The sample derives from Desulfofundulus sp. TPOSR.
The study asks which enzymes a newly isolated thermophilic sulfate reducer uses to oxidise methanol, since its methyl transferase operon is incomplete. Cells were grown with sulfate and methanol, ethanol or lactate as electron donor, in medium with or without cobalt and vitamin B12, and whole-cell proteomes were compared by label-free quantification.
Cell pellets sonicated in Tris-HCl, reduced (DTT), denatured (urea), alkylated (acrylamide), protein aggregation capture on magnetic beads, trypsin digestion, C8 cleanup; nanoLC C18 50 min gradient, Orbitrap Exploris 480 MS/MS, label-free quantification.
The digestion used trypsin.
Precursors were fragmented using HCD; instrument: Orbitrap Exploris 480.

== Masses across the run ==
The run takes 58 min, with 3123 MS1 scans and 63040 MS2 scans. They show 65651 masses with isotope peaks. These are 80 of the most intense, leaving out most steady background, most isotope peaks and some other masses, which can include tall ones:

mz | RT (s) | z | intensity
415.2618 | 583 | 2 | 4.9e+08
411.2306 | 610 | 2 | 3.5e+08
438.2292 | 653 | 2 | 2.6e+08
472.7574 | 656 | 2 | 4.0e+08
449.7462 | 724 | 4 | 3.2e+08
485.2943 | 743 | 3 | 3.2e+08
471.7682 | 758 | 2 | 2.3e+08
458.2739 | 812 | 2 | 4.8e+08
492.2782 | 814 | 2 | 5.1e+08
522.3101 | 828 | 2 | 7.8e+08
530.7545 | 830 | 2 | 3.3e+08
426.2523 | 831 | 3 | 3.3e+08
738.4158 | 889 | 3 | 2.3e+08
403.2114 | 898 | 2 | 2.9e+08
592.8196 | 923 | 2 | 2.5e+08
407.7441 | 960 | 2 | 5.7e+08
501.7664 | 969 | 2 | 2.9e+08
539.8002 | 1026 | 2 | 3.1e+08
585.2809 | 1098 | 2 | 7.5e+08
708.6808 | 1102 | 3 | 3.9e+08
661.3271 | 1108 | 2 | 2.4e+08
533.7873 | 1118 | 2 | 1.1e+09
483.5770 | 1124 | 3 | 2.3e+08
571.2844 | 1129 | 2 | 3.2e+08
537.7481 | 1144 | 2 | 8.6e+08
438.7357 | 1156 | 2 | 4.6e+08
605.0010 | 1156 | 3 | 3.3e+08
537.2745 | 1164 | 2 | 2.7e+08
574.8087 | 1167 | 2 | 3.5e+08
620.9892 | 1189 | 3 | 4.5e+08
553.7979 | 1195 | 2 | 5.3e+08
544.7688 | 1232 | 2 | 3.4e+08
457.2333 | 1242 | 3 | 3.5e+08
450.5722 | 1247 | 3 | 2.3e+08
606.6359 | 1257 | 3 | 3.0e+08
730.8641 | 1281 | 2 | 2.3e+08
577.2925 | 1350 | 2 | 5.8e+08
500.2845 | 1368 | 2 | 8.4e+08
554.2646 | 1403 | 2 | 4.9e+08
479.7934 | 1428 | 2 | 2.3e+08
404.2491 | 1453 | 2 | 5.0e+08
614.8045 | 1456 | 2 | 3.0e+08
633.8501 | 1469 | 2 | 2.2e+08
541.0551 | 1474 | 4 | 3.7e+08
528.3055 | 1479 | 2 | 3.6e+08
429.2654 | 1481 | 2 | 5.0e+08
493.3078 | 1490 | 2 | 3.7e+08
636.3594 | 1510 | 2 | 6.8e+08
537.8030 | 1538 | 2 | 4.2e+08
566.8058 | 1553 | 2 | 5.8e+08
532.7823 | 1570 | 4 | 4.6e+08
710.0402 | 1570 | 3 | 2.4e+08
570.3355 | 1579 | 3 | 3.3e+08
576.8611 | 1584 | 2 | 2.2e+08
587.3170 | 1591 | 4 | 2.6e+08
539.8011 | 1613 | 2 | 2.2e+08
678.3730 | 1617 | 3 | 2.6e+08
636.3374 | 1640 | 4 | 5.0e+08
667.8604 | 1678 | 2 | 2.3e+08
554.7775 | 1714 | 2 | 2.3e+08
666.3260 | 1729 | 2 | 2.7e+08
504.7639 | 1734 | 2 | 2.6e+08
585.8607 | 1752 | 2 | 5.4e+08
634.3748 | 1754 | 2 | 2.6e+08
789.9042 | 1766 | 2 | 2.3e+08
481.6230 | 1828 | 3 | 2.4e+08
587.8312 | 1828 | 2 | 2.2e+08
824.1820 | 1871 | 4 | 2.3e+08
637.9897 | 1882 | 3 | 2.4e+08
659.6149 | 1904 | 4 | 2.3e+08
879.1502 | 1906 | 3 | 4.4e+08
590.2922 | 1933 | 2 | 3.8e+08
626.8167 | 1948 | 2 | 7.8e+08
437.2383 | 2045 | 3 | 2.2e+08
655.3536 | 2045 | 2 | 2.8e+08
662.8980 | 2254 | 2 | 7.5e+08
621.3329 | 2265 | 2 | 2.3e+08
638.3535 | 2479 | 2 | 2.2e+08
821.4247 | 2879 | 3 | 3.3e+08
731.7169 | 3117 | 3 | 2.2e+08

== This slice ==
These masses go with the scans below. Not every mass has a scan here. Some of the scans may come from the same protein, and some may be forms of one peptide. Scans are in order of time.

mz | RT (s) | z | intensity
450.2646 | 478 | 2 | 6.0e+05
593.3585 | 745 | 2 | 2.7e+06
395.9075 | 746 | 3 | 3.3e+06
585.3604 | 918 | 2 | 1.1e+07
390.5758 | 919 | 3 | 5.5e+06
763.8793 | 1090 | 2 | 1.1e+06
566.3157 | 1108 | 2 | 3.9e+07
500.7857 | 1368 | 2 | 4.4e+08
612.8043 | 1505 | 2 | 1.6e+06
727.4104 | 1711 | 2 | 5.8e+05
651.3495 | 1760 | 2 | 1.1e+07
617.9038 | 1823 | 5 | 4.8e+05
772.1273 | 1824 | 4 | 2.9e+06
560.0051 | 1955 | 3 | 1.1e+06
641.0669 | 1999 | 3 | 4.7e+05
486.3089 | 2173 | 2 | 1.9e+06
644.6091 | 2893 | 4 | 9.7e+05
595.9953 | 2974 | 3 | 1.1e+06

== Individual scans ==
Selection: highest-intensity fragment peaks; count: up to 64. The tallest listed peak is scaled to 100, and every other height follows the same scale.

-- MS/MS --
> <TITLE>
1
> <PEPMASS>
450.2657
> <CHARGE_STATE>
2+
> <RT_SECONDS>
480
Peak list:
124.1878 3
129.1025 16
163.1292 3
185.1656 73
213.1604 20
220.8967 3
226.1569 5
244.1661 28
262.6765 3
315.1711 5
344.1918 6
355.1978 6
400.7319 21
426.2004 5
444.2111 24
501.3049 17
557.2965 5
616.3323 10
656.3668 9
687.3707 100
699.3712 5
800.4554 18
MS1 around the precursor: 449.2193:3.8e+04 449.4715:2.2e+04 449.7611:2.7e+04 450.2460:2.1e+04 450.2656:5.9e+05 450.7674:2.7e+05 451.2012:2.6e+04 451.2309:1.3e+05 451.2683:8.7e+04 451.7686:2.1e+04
Candidate: [Acetyl]-LKDGSLPK [possible, 55%]; else LK[Acetyl]DGSLPK [unlikely, 20%]
Protein: Uncharacterized protein (SAMN02745219_02551, A0A1M6JA52, Desulfofundulus thermosubterraneus), if the peptide is right
Peak annotations for the first candidate:
ion	m/z
y1-18	129.1025
y2-18	226.1569
y2	244.1661
y5	501.3049
y6	616.3323
b6	656.3668

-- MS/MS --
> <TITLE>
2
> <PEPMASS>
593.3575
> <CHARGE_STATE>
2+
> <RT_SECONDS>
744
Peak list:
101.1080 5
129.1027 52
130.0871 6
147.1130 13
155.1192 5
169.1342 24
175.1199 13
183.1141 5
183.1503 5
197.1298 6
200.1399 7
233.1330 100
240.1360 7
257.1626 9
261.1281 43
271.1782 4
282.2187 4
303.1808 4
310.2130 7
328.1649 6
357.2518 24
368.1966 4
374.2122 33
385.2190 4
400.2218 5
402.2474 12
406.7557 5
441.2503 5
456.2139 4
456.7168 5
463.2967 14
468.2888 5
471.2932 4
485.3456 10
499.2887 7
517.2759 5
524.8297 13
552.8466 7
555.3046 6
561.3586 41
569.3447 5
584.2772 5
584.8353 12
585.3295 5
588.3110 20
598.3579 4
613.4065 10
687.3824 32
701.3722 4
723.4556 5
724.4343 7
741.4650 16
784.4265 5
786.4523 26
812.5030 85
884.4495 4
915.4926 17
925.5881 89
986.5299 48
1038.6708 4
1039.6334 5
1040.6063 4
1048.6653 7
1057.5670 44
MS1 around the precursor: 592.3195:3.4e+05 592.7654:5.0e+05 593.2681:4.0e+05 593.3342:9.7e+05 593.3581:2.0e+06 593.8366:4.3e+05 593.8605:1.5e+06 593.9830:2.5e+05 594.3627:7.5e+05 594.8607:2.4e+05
Candidate: M[Oxidation]IIAQQKPIK [confident, 99%]
Protein: Methylene-tetrahydrofolate reductase C terminal (SAMN02745219_00965, A0A1M6DLW0, Desulfofundulus thermosubterraneus)
Peak annotations:
ion	m/z
K immonium	101.1080
y1-18	129.1027
y1-17	130.0871
y1	147.1130
b2-64	197.1298
a2	233.1330
int. QK	257.1626
b2	261.1281
b3-64	310.2130
int. AQQ	328.1649
y3	357.2518
b3	374.2122
int. QQK	385.2190
y7^2	406.7557
int. IAQQ	441.2503
y8^2	463.2967
y4	485.3456
b5-18	555.3046
prec-64^2	561.3586
y5	613.4065
b6	701.3722
y6-17	724.4343
y6	741.4650
y7	812.5030
y8	925.5881
y9	1038.6708
Further peaks fit a co-eluting peptide: KAAEVVADQVR/2 at m/z 593.33, with y1 175.1199, b2 200.1399, b3 271.1782, b4 400.2218, y3 402.2474, b5 499.2887, y4 517.2759, y5 588.3110, b6 598.3579, y6 687.3824, b8 784.4265, y7 786.4523, y8 915.4926, y9 986.5299, y10 1057.5670

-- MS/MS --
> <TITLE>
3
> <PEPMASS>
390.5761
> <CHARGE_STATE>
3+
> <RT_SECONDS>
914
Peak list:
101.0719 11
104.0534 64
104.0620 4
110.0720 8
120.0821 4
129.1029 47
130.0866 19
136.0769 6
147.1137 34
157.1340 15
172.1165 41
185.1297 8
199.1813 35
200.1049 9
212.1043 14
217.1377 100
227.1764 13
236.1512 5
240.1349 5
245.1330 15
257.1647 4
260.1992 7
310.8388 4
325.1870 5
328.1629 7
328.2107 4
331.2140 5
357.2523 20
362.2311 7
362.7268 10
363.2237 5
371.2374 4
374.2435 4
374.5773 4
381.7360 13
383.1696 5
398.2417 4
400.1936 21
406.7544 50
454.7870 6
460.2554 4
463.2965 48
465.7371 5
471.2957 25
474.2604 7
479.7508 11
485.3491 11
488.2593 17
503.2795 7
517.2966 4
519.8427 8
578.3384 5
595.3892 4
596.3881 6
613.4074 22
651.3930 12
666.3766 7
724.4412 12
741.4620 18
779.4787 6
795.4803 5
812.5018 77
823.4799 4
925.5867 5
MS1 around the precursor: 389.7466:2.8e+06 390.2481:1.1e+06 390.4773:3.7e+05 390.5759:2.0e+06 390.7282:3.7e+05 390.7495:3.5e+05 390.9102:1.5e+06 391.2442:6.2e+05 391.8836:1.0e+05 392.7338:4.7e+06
Compared with scan 2, the neutral mass is about 15.99 Da lighter. Recurring here: that scan's y3, y4, y5, y6, y7, y7^2, y8 and y8^2. Shifted by that mass: that scan's b2 to 245.1330.
Candidate: MIIAQQKPIK [confident, 99%]
Protein: Methylene-tetrahydrofolate reductase C terminal (SAMN02745219_00965, A0A1M6DLW0, Desulfofundulus thermosubterraneus)
Peak annotations:
ion	m/z
Q immonium	101.0719
M immonium	104.0534
y1-18	129.1029
y1-17	130.0866
y1	147.1137
int. IA-28	157.1340
int. IA	185.1297
int. II-28	199.1813
int. AQ	200.1049
a2	217.1377
int. II	227.1764
b2	245.1330
int. QK	257.1647
y2	260.1992
int. AQQ	328.1629
y3	357.2523
y6-17^2	362.7268
y6^2	371.2374
y7-17^2	398.2417
y7^2	406.7544
y8-17^2	454.7870
y8^2	463.2965
y4	485.3491
y9^2	519.8427
y5-17	596.3881
y5	613.4074
y6-17	724.4412
y6	741.4620
y7-17	795.4803
y7	812.5018
y8	925.5867

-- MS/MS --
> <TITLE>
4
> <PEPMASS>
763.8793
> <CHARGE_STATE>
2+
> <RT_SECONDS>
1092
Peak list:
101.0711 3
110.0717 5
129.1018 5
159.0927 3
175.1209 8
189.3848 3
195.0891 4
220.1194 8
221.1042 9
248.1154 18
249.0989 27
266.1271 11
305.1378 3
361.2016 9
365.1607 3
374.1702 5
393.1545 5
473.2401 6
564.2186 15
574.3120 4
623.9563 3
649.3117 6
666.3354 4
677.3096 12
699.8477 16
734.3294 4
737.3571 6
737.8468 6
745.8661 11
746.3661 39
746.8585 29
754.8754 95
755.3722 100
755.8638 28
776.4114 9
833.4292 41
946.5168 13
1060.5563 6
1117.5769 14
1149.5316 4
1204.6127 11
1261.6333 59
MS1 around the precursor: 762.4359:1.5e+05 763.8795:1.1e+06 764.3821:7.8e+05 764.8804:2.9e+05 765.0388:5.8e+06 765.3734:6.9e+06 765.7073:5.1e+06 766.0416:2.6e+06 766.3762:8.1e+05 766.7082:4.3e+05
Candidate: QHGSGNIGTTNVWR [confident, 99%]
Protein: Glycerol-3-phosphate acyltransferase (plsY, A0A1M6HI56, Desulfofundulus thermosubterraneus)
Peak annotations:
ion	m/z
a1	101.0711
H immonium	110.0717
W immonium	159.0927
y1	175.1209
int. HG	195.0891
b2-18	248.1154
b2-17	249.0989
b2	266.1271
b3-18	305.1378
y2	361.2016
int. GTTN	374.1702
b4-17	393.1545
b6-17	564.2186
y4	574.3120
b7-17	677.3096
y13^2	699.8477
b8-17	734.3294
prec-18^2	754.8754
prec-17^2	755.3722
y6	776.4114
y7	833.4292
y8	946.5168
y9	1060.5563
y10	1117.5769
b12-17	1149.5316
y11	1204.6127
y12	1261.6333

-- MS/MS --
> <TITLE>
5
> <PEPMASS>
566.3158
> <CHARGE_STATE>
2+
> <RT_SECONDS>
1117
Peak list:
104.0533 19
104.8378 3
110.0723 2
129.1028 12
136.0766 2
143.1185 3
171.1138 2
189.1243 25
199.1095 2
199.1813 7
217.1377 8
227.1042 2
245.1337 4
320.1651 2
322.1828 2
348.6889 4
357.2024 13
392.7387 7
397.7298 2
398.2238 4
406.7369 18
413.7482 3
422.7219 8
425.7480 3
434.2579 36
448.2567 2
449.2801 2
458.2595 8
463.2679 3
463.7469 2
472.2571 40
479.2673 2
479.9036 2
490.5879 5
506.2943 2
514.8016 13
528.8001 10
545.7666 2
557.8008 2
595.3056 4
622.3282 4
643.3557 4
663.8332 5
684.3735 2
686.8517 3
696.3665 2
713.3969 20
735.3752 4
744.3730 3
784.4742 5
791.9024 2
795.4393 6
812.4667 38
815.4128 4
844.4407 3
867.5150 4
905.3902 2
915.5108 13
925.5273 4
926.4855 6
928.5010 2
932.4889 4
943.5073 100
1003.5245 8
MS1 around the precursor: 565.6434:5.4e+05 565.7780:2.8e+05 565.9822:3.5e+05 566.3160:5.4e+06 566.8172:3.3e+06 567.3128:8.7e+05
Candidate: KAIREDVMIG [confident, 99%]
Protein: Methylene-tetrahydrofolate reductase C terminal (SAMN02745219_00965, A0A1M6DLW0, Desulfofundulus thermosubterraneus)
Peak annotations:
ion	m/z
M immonium	104.0533
y2-18	171.1138
y2	189.1243
int. MI-28	217.1377
int. MI	245.1337
y3	320.1651
b6-17^2	348.6889
b6^2	357.2024
b7-18^2	397.7298
b7-17^2	398.2238
b7^2	406.7369
b8-17^2	463.7469
b8^2	472.2571
b9^2	528.8001
prec-17^2	557.8008
b6-17	696.3665
b6	713.3969
a7	784.4742
b7-17	795.4393
b7	812.4667
a8	915.5108
b8-17	926.4855
y8	932.4889
b8	943.5073
y9	1003.5245

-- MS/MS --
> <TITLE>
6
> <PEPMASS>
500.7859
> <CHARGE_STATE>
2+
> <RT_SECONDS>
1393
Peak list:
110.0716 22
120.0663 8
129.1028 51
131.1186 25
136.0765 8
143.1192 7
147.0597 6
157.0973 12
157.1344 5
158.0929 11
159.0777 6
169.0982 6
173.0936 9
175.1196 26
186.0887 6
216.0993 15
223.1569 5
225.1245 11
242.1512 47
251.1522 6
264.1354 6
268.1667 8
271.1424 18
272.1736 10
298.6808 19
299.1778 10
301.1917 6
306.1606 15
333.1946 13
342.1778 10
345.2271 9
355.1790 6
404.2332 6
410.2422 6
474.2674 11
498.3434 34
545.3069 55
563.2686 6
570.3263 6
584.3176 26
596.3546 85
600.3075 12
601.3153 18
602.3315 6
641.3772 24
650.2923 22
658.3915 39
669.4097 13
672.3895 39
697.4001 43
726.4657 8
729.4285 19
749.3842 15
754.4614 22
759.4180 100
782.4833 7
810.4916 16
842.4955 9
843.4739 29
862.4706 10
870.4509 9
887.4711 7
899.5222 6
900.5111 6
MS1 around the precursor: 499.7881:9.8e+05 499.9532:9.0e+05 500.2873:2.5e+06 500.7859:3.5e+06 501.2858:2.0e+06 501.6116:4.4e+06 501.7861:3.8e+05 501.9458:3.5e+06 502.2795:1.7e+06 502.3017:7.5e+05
Candidate: TGGIC[Propionamide]PIIR [probable, 90%]
Protein: Methylene-tetrahydrofolate reductase C terminal (SAMN02745219_00965, A0A1M6DLW0, Desulfofundulus thermosubterraneus)
Peak annotations:
ion	m/z
y1-17	158.0929
b2	159.0777
y1	175.1196
b3	216.0993
y4	498.3434
y5	672.3895
y7	842.4955
y8	899.5222
Further peaks fit a co-eluting peptide: GVNALAEAVR/2 at m/z 500.28, with b2 157.0973, b3 271.1424, b4 342.1778, y3 345.2271, y4 474.2674, y5 545.3069, y6 658.3915, y7 729.4285, y8 843.4739

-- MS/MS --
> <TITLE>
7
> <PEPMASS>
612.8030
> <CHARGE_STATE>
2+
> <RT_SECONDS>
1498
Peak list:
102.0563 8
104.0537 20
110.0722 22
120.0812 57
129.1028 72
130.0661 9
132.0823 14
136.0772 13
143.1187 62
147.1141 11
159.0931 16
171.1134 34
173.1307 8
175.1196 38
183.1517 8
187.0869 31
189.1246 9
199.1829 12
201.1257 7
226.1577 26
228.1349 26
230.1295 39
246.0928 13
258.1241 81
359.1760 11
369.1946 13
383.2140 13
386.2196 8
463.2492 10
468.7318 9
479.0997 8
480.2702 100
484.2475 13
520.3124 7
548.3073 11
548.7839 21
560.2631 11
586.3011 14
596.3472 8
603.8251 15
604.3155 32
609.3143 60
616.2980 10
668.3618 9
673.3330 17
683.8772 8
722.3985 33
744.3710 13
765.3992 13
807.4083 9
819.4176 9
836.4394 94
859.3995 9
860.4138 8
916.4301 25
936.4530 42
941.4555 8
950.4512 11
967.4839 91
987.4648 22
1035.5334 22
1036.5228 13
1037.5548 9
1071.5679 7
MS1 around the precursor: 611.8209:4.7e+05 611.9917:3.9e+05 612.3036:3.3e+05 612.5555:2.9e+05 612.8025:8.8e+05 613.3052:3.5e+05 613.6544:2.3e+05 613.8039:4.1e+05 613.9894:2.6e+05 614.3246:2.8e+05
Candidate: AWMNLEPAHR [confident, 99%]
Protein: DUF3786 domain-containing protein (SAMN02745219_03175, A0A1M6LKP3, Desulfofundulus thermosubterraneus)
Peak annotations:
ion	m/z
E immonium	102.0563
M immonium	104.0537
H immonium	110.0722
W immonium	159.0931
y1	175.1196
int. NL	228.1349
a2	230.1295
int. MN	246.0928
b2	258.1241
int. MNL	359.1760
y3	383.2140
y4-17	463.2492
y4	480.2702
y8^2	484.2475
y5	609.3143
b5	616.2980
y6	722.3985
y7-17	819.4176
y7	836.4394
y8-17	950.4512
y8	967.4839

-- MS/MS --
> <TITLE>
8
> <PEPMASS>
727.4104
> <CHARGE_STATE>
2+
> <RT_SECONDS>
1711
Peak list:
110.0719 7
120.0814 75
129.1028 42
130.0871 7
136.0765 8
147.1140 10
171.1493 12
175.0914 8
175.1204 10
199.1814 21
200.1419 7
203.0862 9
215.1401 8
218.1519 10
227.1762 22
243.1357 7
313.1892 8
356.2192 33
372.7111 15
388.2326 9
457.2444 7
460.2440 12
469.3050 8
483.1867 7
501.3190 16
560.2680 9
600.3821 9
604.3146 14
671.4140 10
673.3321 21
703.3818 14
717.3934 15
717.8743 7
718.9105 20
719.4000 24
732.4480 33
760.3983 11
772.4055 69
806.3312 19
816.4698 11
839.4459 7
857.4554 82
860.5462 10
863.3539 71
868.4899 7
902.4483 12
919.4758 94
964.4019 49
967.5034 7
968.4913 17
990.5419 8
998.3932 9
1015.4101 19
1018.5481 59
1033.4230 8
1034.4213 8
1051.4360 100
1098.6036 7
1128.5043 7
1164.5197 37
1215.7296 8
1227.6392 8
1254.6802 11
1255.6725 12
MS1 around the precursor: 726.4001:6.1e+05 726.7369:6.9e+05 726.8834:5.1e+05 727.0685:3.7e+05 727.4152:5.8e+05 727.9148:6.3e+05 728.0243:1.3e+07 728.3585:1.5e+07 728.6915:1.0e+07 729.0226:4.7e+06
Candidate: LLEIQPPKDWSK [confident, 99%]
Protein: Methylene-tetrahydrofolate reductase C terminal (SAMN02745219_00965, A0A1M6DLW0, Desulfofundulus thermosubterraneus)
Peak annotations:
ion	m/z
y1-18	129.1028
y1-17	130.0871
y1	147.1140
a2	199.1814
b2	227.1762
b3	356.2192
b4	469.3050
y6	760.3983
y7-18	839.4459
y7	857.4554
y8-18	967.5034
y8-17	968.4913
y9	1098.6036
y10	1227.6392
Further peaks fit a co-eluting peptide: VVNMHTIKPLDEEAVIAAAR/3 at m/z 726.40, with y1 175.1204, b3 313.1892, y4 388.2326, y5 501.3190, y6 600.3821, y12 1254.6802

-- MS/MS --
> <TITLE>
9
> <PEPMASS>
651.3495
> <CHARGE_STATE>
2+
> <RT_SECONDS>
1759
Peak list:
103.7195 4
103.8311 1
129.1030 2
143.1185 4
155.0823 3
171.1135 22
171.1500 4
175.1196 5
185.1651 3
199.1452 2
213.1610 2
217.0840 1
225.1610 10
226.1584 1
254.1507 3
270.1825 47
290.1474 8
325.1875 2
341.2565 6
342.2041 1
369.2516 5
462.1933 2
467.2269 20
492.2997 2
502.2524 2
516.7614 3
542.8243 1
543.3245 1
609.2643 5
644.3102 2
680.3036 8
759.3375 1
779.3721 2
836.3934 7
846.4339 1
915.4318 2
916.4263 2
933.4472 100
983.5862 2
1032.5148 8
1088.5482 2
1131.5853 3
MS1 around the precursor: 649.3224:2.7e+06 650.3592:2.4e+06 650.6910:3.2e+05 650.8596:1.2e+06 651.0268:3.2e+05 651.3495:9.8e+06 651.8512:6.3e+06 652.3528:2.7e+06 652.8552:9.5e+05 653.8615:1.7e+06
Candidate: VAVVPGVAFGDDR [confident, 99%]
Protein: Aminotransferase (SAMN02745219_00479, A0A1M6BQT0, Desulfofundulus thermosubterraneus)
Peak annotations:
ion	m/z
a2	143.1185
int. PG	155.0823
b2	171.1135
int. VV-28	171.1500
y1	175.1196
int. VV	199.1452
int. VPG	254.1507
b3	270.1825
y2	290.1474
int. PGVA	325.1875
a4	341.2565
b4	369.2516
y4	462.1933
y9^2	467.2269
y10^2	516.7614
y5	609.2643
y6	680.3036
y7	779.3721
y8	836.3934
y9-18	915.4318
y9-17	916.4263
y9	933.4472
y10	1032.5148
y11	1131.5853

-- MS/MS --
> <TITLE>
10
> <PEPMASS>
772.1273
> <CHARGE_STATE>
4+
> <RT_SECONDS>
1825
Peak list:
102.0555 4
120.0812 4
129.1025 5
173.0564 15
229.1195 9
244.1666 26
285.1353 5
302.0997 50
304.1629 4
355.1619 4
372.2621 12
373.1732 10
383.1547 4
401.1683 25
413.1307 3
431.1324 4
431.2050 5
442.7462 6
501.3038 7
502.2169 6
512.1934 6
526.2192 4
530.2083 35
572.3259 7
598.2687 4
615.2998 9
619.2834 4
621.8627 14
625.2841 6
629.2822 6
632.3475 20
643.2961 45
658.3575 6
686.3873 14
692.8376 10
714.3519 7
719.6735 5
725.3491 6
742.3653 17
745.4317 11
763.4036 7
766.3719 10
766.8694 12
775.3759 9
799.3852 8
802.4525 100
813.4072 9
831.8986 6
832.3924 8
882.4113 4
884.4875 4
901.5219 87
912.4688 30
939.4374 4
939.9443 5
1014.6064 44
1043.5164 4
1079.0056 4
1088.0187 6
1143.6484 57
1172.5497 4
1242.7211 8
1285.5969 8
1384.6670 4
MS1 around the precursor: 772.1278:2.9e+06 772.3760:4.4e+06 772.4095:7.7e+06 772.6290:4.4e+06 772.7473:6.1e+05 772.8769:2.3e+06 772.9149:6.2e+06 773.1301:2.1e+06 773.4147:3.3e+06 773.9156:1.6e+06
Candidate: FHDKWVVPAQNTMFVGGSTAHGVWEER [confident, 99%]
Protein: Methylene-tetrahydrofolate reductase C terminal (SAMN02745219_00965, A0A1M6DLW0, Desulfofundulus thermosubterraneus)
Peak annotations:
ion	m/z
E immonium	102.0555
F immonium	120.0812
b2	285.1353
y2	304.1629
y4	619.2834
y12^2	643.2961
y13^2	692.8376
y14^2	766.3719
y14^2 iso1	766.8694
y6	775.3759
b6	813.4072
y15^2	831.8986
y16^2	882.4113
b7	912.4688
y17^2	939.4374
y17^2 iso1	939.9443
y12	1285.5969
y13	1384.6670

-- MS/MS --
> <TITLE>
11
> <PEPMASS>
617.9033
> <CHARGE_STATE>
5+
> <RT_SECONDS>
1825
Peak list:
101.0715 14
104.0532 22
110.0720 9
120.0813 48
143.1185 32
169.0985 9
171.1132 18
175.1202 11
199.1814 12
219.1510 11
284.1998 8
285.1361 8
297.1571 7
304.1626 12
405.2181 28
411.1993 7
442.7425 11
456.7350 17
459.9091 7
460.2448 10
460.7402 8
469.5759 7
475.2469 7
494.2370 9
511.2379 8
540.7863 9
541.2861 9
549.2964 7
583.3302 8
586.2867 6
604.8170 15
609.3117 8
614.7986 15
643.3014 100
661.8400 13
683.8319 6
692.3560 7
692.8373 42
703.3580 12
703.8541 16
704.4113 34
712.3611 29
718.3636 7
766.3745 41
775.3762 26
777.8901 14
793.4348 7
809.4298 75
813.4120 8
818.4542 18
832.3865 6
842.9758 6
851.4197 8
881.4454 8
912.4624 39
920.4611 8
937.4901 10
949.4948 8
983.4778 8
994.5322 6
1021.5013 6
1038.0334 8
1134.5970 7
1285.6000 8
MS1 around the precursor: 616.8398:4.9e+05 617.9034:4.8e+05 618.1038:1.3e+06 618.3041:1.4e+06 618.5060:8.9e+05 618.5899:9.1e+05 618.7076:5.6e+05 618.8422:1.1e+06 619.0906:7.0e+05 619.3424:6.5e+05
The same neutral mass as scan 10, in a different charge state and at about the same time. The peaks in common include scan 10's b6, b7, y2, y6, y12, y12^2, y13^2 and y14^2.
Candidate: FHDKWVVPAQNTMFVGGSTAHGVWEER [confident, 99%]
Protein: Methylene-tetrahydrofolate reductase C terminal (SAMN02745219_00965, A0A1M6DLW0, Desulfofundulus thermosubterraneus)
Peak annotations:
ion	m/z
Q immonium	101.0715
M immonium	104.0532
H immonium	110.0720
F immonium	120.0813
int. PA	169.0985
y1	175.1202
b2	285.1361
int. PAQ	297.1571
y2	304.1626
int. PAQN	411.1993
b7^2	456.7350
b12^3	475.2469
b4-17	511.2379
b9^2	540.7863
b9^2 iso1	541.2861
y10^2	586.2867
b10^2	604.8170
y11^2	614.7986
y12^2	643.3014
b11^2	661.8400
y13-18^2	683.8319
y13^2	692.8373
b12-18^2	703.3580
b12-17^2	703.8541
b12^2	712.3611
y5	718.3636
y14^2	766.3745
y6	775.3762
b13^2	777.8901
b6	813.4120
b14^2	851.4197
b7	912.4624
b16-18^2	920.4611
y8	983.4778
y12	1285.6000
Further peaks fit a co-eluting peptide: AVIITDSDHVILSAVQPETVAHR/4 at m/z 618.59, with b2 171.1132, b3 284.1998, y5 583.3302, y7 809.4298, y8 937.4901

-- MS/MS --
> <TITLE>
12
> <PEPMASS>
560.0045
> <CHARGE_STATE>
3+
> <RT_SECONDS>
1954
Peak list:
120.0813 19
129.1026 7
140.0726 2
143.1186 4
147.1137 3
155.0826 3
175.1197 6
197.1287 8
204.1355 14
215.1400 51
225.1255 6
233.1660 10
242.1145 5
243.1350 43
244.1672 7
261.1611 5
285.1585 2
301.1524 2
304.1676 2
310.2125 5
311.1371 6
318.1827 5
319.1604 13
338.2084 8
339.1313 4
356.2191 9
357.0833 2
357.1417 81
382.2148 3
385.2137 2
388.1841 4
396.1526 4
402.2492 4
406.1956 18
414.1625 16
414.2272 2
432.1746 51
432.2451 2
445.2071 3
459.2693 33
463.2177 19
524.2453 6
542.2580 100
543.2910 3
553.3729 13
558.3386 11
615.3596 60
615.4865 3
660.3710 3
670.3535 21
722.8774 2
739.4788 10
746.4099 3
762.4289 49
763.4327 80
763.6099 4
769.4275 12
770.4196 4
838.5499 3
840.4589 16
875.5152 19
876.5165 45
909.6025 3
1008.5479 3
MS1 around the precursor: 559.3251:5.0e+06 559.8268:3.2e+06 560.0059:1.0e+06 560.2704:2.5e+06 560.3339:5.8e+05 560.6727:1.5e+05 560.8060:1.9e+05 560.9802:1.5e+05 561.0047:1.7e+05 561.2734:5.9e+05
Candidate: RVEIGDVAVSVPVLPK [probable, 90%]
Protein: DUF3786 domain-containing protein (SAMN02745219_03175, A0A1M6LKP3, Desulfofundulus thermosubterraneus)
Peak annotations:
ion	m/z
b2-17^2	120.0813
y1-18	129.1026
y1	147.1137
y2	244.1672
b3	385.2137
y5	553.3729
b6	670.3535
y7	739.4788
b7	769.4275
y8	838.5499
b8	840.4589
b10-18	1008.5479
Further peaks fit a co-eluting peptide: EIIFGVGGGIR/2 at m/z 559.33, with y1 175.1197, b2 243.1350, b3 356.2191, y4 402.2492, y5 459.2693, y6 558.3386, y7 615.3596, y8 762.4289, y9 875.5152

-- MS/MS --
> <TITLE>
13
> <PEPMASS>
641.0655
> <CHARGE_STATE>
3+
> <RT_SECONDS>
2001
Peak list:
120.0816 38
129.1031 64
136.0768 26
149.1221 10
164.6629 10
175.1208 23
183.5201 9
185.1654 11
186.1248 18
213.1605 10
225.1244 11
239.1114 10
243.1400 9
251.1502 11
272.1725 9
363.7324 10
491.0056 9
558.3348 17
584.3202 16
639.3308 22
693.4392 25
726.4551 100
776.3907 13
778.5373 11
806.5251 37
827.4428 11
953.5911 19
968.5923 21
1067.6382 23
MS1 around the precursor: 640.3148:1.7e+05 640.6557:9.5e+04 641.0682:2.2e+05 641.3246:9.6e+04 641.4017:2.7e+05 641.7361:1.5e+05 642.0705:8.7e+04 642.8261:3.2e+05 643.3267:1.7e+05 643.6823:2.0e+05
Candidate: AVRPLVGIFGGKPELLVR [probable, 90%]
Protein: DUF3786 domain-containing protein (SAMN02745219_03175, A0A1M6LKP3, Desulfofundulus thermosubterraneus)
Peak annotations:
ion	m/z
F immonium	120.0816
y1	175.1208
int. LV-28	185.1654
int. GK	186.1248
int. LV	213.1605
y6^2	363.7324
y10^2	558.3348
b7	693.4392
y6	726.4551
a8	778.5373
b8	806.5251
b9	953.5911
y9	968.5923
b11	1067.6382

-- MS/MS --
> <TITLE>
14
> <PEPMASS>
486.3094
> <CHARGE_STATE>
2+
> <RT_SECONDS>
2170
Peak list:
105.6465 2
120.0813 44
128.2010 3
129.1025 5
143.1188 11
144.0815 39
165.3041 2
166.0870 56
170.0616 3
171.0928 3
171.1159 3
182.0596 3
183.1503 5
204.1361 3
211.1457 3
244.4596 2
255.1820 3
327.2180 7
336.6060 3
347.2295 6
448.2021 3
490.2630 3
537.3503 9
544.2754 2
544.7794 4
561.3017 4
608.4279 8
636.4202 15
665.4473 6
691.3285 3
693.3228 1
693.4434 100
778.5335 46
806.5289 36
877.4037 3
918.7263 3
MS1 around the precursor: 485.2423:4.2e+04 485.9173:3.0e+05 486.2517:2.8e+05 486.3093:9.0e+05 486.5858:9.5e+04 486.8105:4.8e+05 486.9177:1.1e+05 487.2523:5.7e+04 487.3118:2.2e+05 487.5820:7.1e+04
Candidate: AVRPLVGIF [confident, 99%]
Protein: DUF3786 domain-containing protein (SAMN02745219_03175, A0A1M6LKP3, Desulfofundulus thermosubterraneus)
Peak annotations:
ion	m/z
F immonium	120.0813
a2	143.1188
y1	166.0870
b2	171.1159
int. PL-28	183.1503
int. PL	211.1457
b3	327.2180
b7^2	347.2295
b5	537.3503
a6	608.4279
b6	636.4202
a7	665.4473
b7	693.4434
a8	778.5335
b8	806.5289

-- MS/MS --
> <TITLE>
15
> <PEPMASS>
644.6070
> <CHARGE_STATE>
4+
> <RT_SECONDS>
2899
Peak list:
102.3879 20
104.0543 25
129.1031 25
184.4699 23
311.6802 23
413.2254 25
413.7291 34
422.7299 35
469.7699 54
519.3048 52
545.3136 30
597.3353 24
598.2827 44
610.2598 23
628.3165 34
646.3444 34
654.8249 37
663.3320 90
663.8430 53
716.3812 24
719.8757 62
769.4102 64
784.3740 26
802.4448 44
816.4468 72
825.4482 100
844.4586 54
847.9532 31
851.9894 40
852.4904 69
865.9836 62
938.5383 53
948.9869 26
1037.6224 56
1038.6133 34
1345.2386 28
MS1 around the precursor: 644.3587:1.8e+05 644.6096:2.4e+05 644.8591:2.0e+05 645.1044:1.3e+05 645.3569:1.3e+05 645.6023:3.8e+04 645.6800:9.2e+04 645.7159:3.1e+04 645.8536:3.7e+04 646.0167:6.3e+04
Candidate: unassigned

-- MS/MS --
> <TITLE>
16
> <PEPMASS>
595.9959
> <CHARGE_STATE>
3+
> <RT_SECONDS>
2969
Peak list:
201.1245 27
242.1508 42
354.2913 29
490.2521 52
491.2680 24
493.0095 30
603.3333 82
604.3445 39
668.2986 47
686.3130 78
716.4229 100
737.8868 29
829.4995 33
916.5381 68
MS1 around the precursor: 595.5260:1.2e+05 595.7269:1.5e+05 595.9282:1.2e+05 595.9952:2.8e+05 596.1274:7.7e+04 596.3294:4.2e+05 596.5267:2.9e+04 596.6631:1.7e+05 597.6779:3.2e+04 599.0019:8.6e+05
Candidate: QINGASDLASLLLDEVK [probable, 90%]
Protein: Aminotransferase (SAMN02745219_00479, A0A1M6BQT0, Desulfofundulus thermosubterraneus)
Peak annotations:
ion	m/z
int. SL	201.1245
b2	242.1508
y4	490.2521
y5	603.3333
b7-18	668.2986
b7	686.3130
y6	716.4229
y7	829.4995
y8	916.5381

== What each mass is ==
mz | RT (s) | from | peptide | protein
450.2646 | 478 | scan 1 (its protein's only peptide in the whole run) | [Acetyl]-LKDGSLPK (uncertain) | Uncharacterized protein (A0A1M6JA52), if the peptide is right (rests on one peptide)
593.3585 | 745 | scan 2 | M[Oxidation]IIAQQKPIK | Methylene-tetrahydrofolate reductase C terminal (A0A1M6DLW0)
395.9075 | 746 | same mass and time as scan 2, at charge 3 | M[Oxidation]IIAQQKPIK | Methylene-tetrahydrofolate reductase C terminal (A0A1M6DLW0)
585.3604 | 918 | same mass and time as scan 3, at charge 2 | MIIAQQKPIK | Methylene-tetrahydrofolate reductase C terminal (A0A1M6DLW0)
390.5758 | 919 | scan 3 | MIIAQQKPIK | Methylene-tetrahydrofolate reductase C terminal (A0A1M6DLW0)
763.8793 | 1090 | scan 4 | QHGSGNIGTTNVWR | plsY
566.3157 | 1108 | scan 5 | KAIREDVMIG | Methylene-tetrahydrofolate reductase C terminal (A0A1M6DLW0)
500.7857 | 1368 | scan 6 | TGGIC[Propionamide]PIIR | Methylene-tetrahydrofolate reductase C terminal (A0A1M6DLW0)
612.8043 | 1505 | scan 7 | AWMNLEPAHR | DUF3786 domain-containing protein (A0A1M6LKP3)
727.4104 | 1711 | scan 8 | LLEIQPPKDWSK | Methylene-tetrahydrofolate reductase C terminal (A0A1M6DLW0)
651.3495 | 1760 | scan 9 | VAVVPGVAFGDDR | Aminotransferase (A0A1M6BQT0)
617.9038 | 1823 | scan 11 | FHDKWVVPAQNTMFVGGSTAHGVWEER | Methylene-tetrahydrofolate reductase C terminal (A0A1M6DLW0)
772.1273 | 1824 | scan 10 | FHDKWVVPAQNTMFVGGSTAHGVWEER | Methylene-tetrahydrofolate reductase C terminal (A0A1M6DLW0)
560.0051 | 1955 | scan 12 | RVEIGDVAVSVPVLPK | DUF3786 domain-containing protein (A0A1M6LKP3)
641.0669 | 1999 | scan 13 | AVRPLVGIFGGKPELLVR | DUF3786 domain-containing protein (A0A1M6LKP3)
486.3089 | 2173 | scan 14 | AVRPLVGIF | DUF3786 domain-containing protein (A0A1M6LKP3)
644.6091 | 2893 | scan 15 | not assigned | -
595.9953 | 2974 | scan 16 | QINGASDLASLLLDEVK | Aminotransferase (A0A1M6BQT0)

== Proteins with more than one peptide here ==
- Scans 2, 3, 5, 6, 8, 10 and 11: 5 peptides of Methylene-tetrahydrofolate reductase C terminal (SAMN02745219_00965, A0A1M6DLW0, Desulfofundulus thermosubterraneus). These scans cover residues 1-10, 105-131, 143-151, 195-206 and 214-223 of its 223 residues.
- Scans 7, 12, 13 and 14: 4 peptides of DUF3786 domain-containing protein (SAMN02745219_03175, A0A1M6LKP3, Desulfofundulus thermosubterraneus). These scans cover residues 2-11, 111-128 and 137-152 of its 204 residues.
- Scans 9 and 16: 2 peptides of Aminotransferase (SAMN02745219_00479, A0A1M6BQT0, Desulfofundulus thermosubterraneus). These scans cover residues 340-369 of its 397 residues.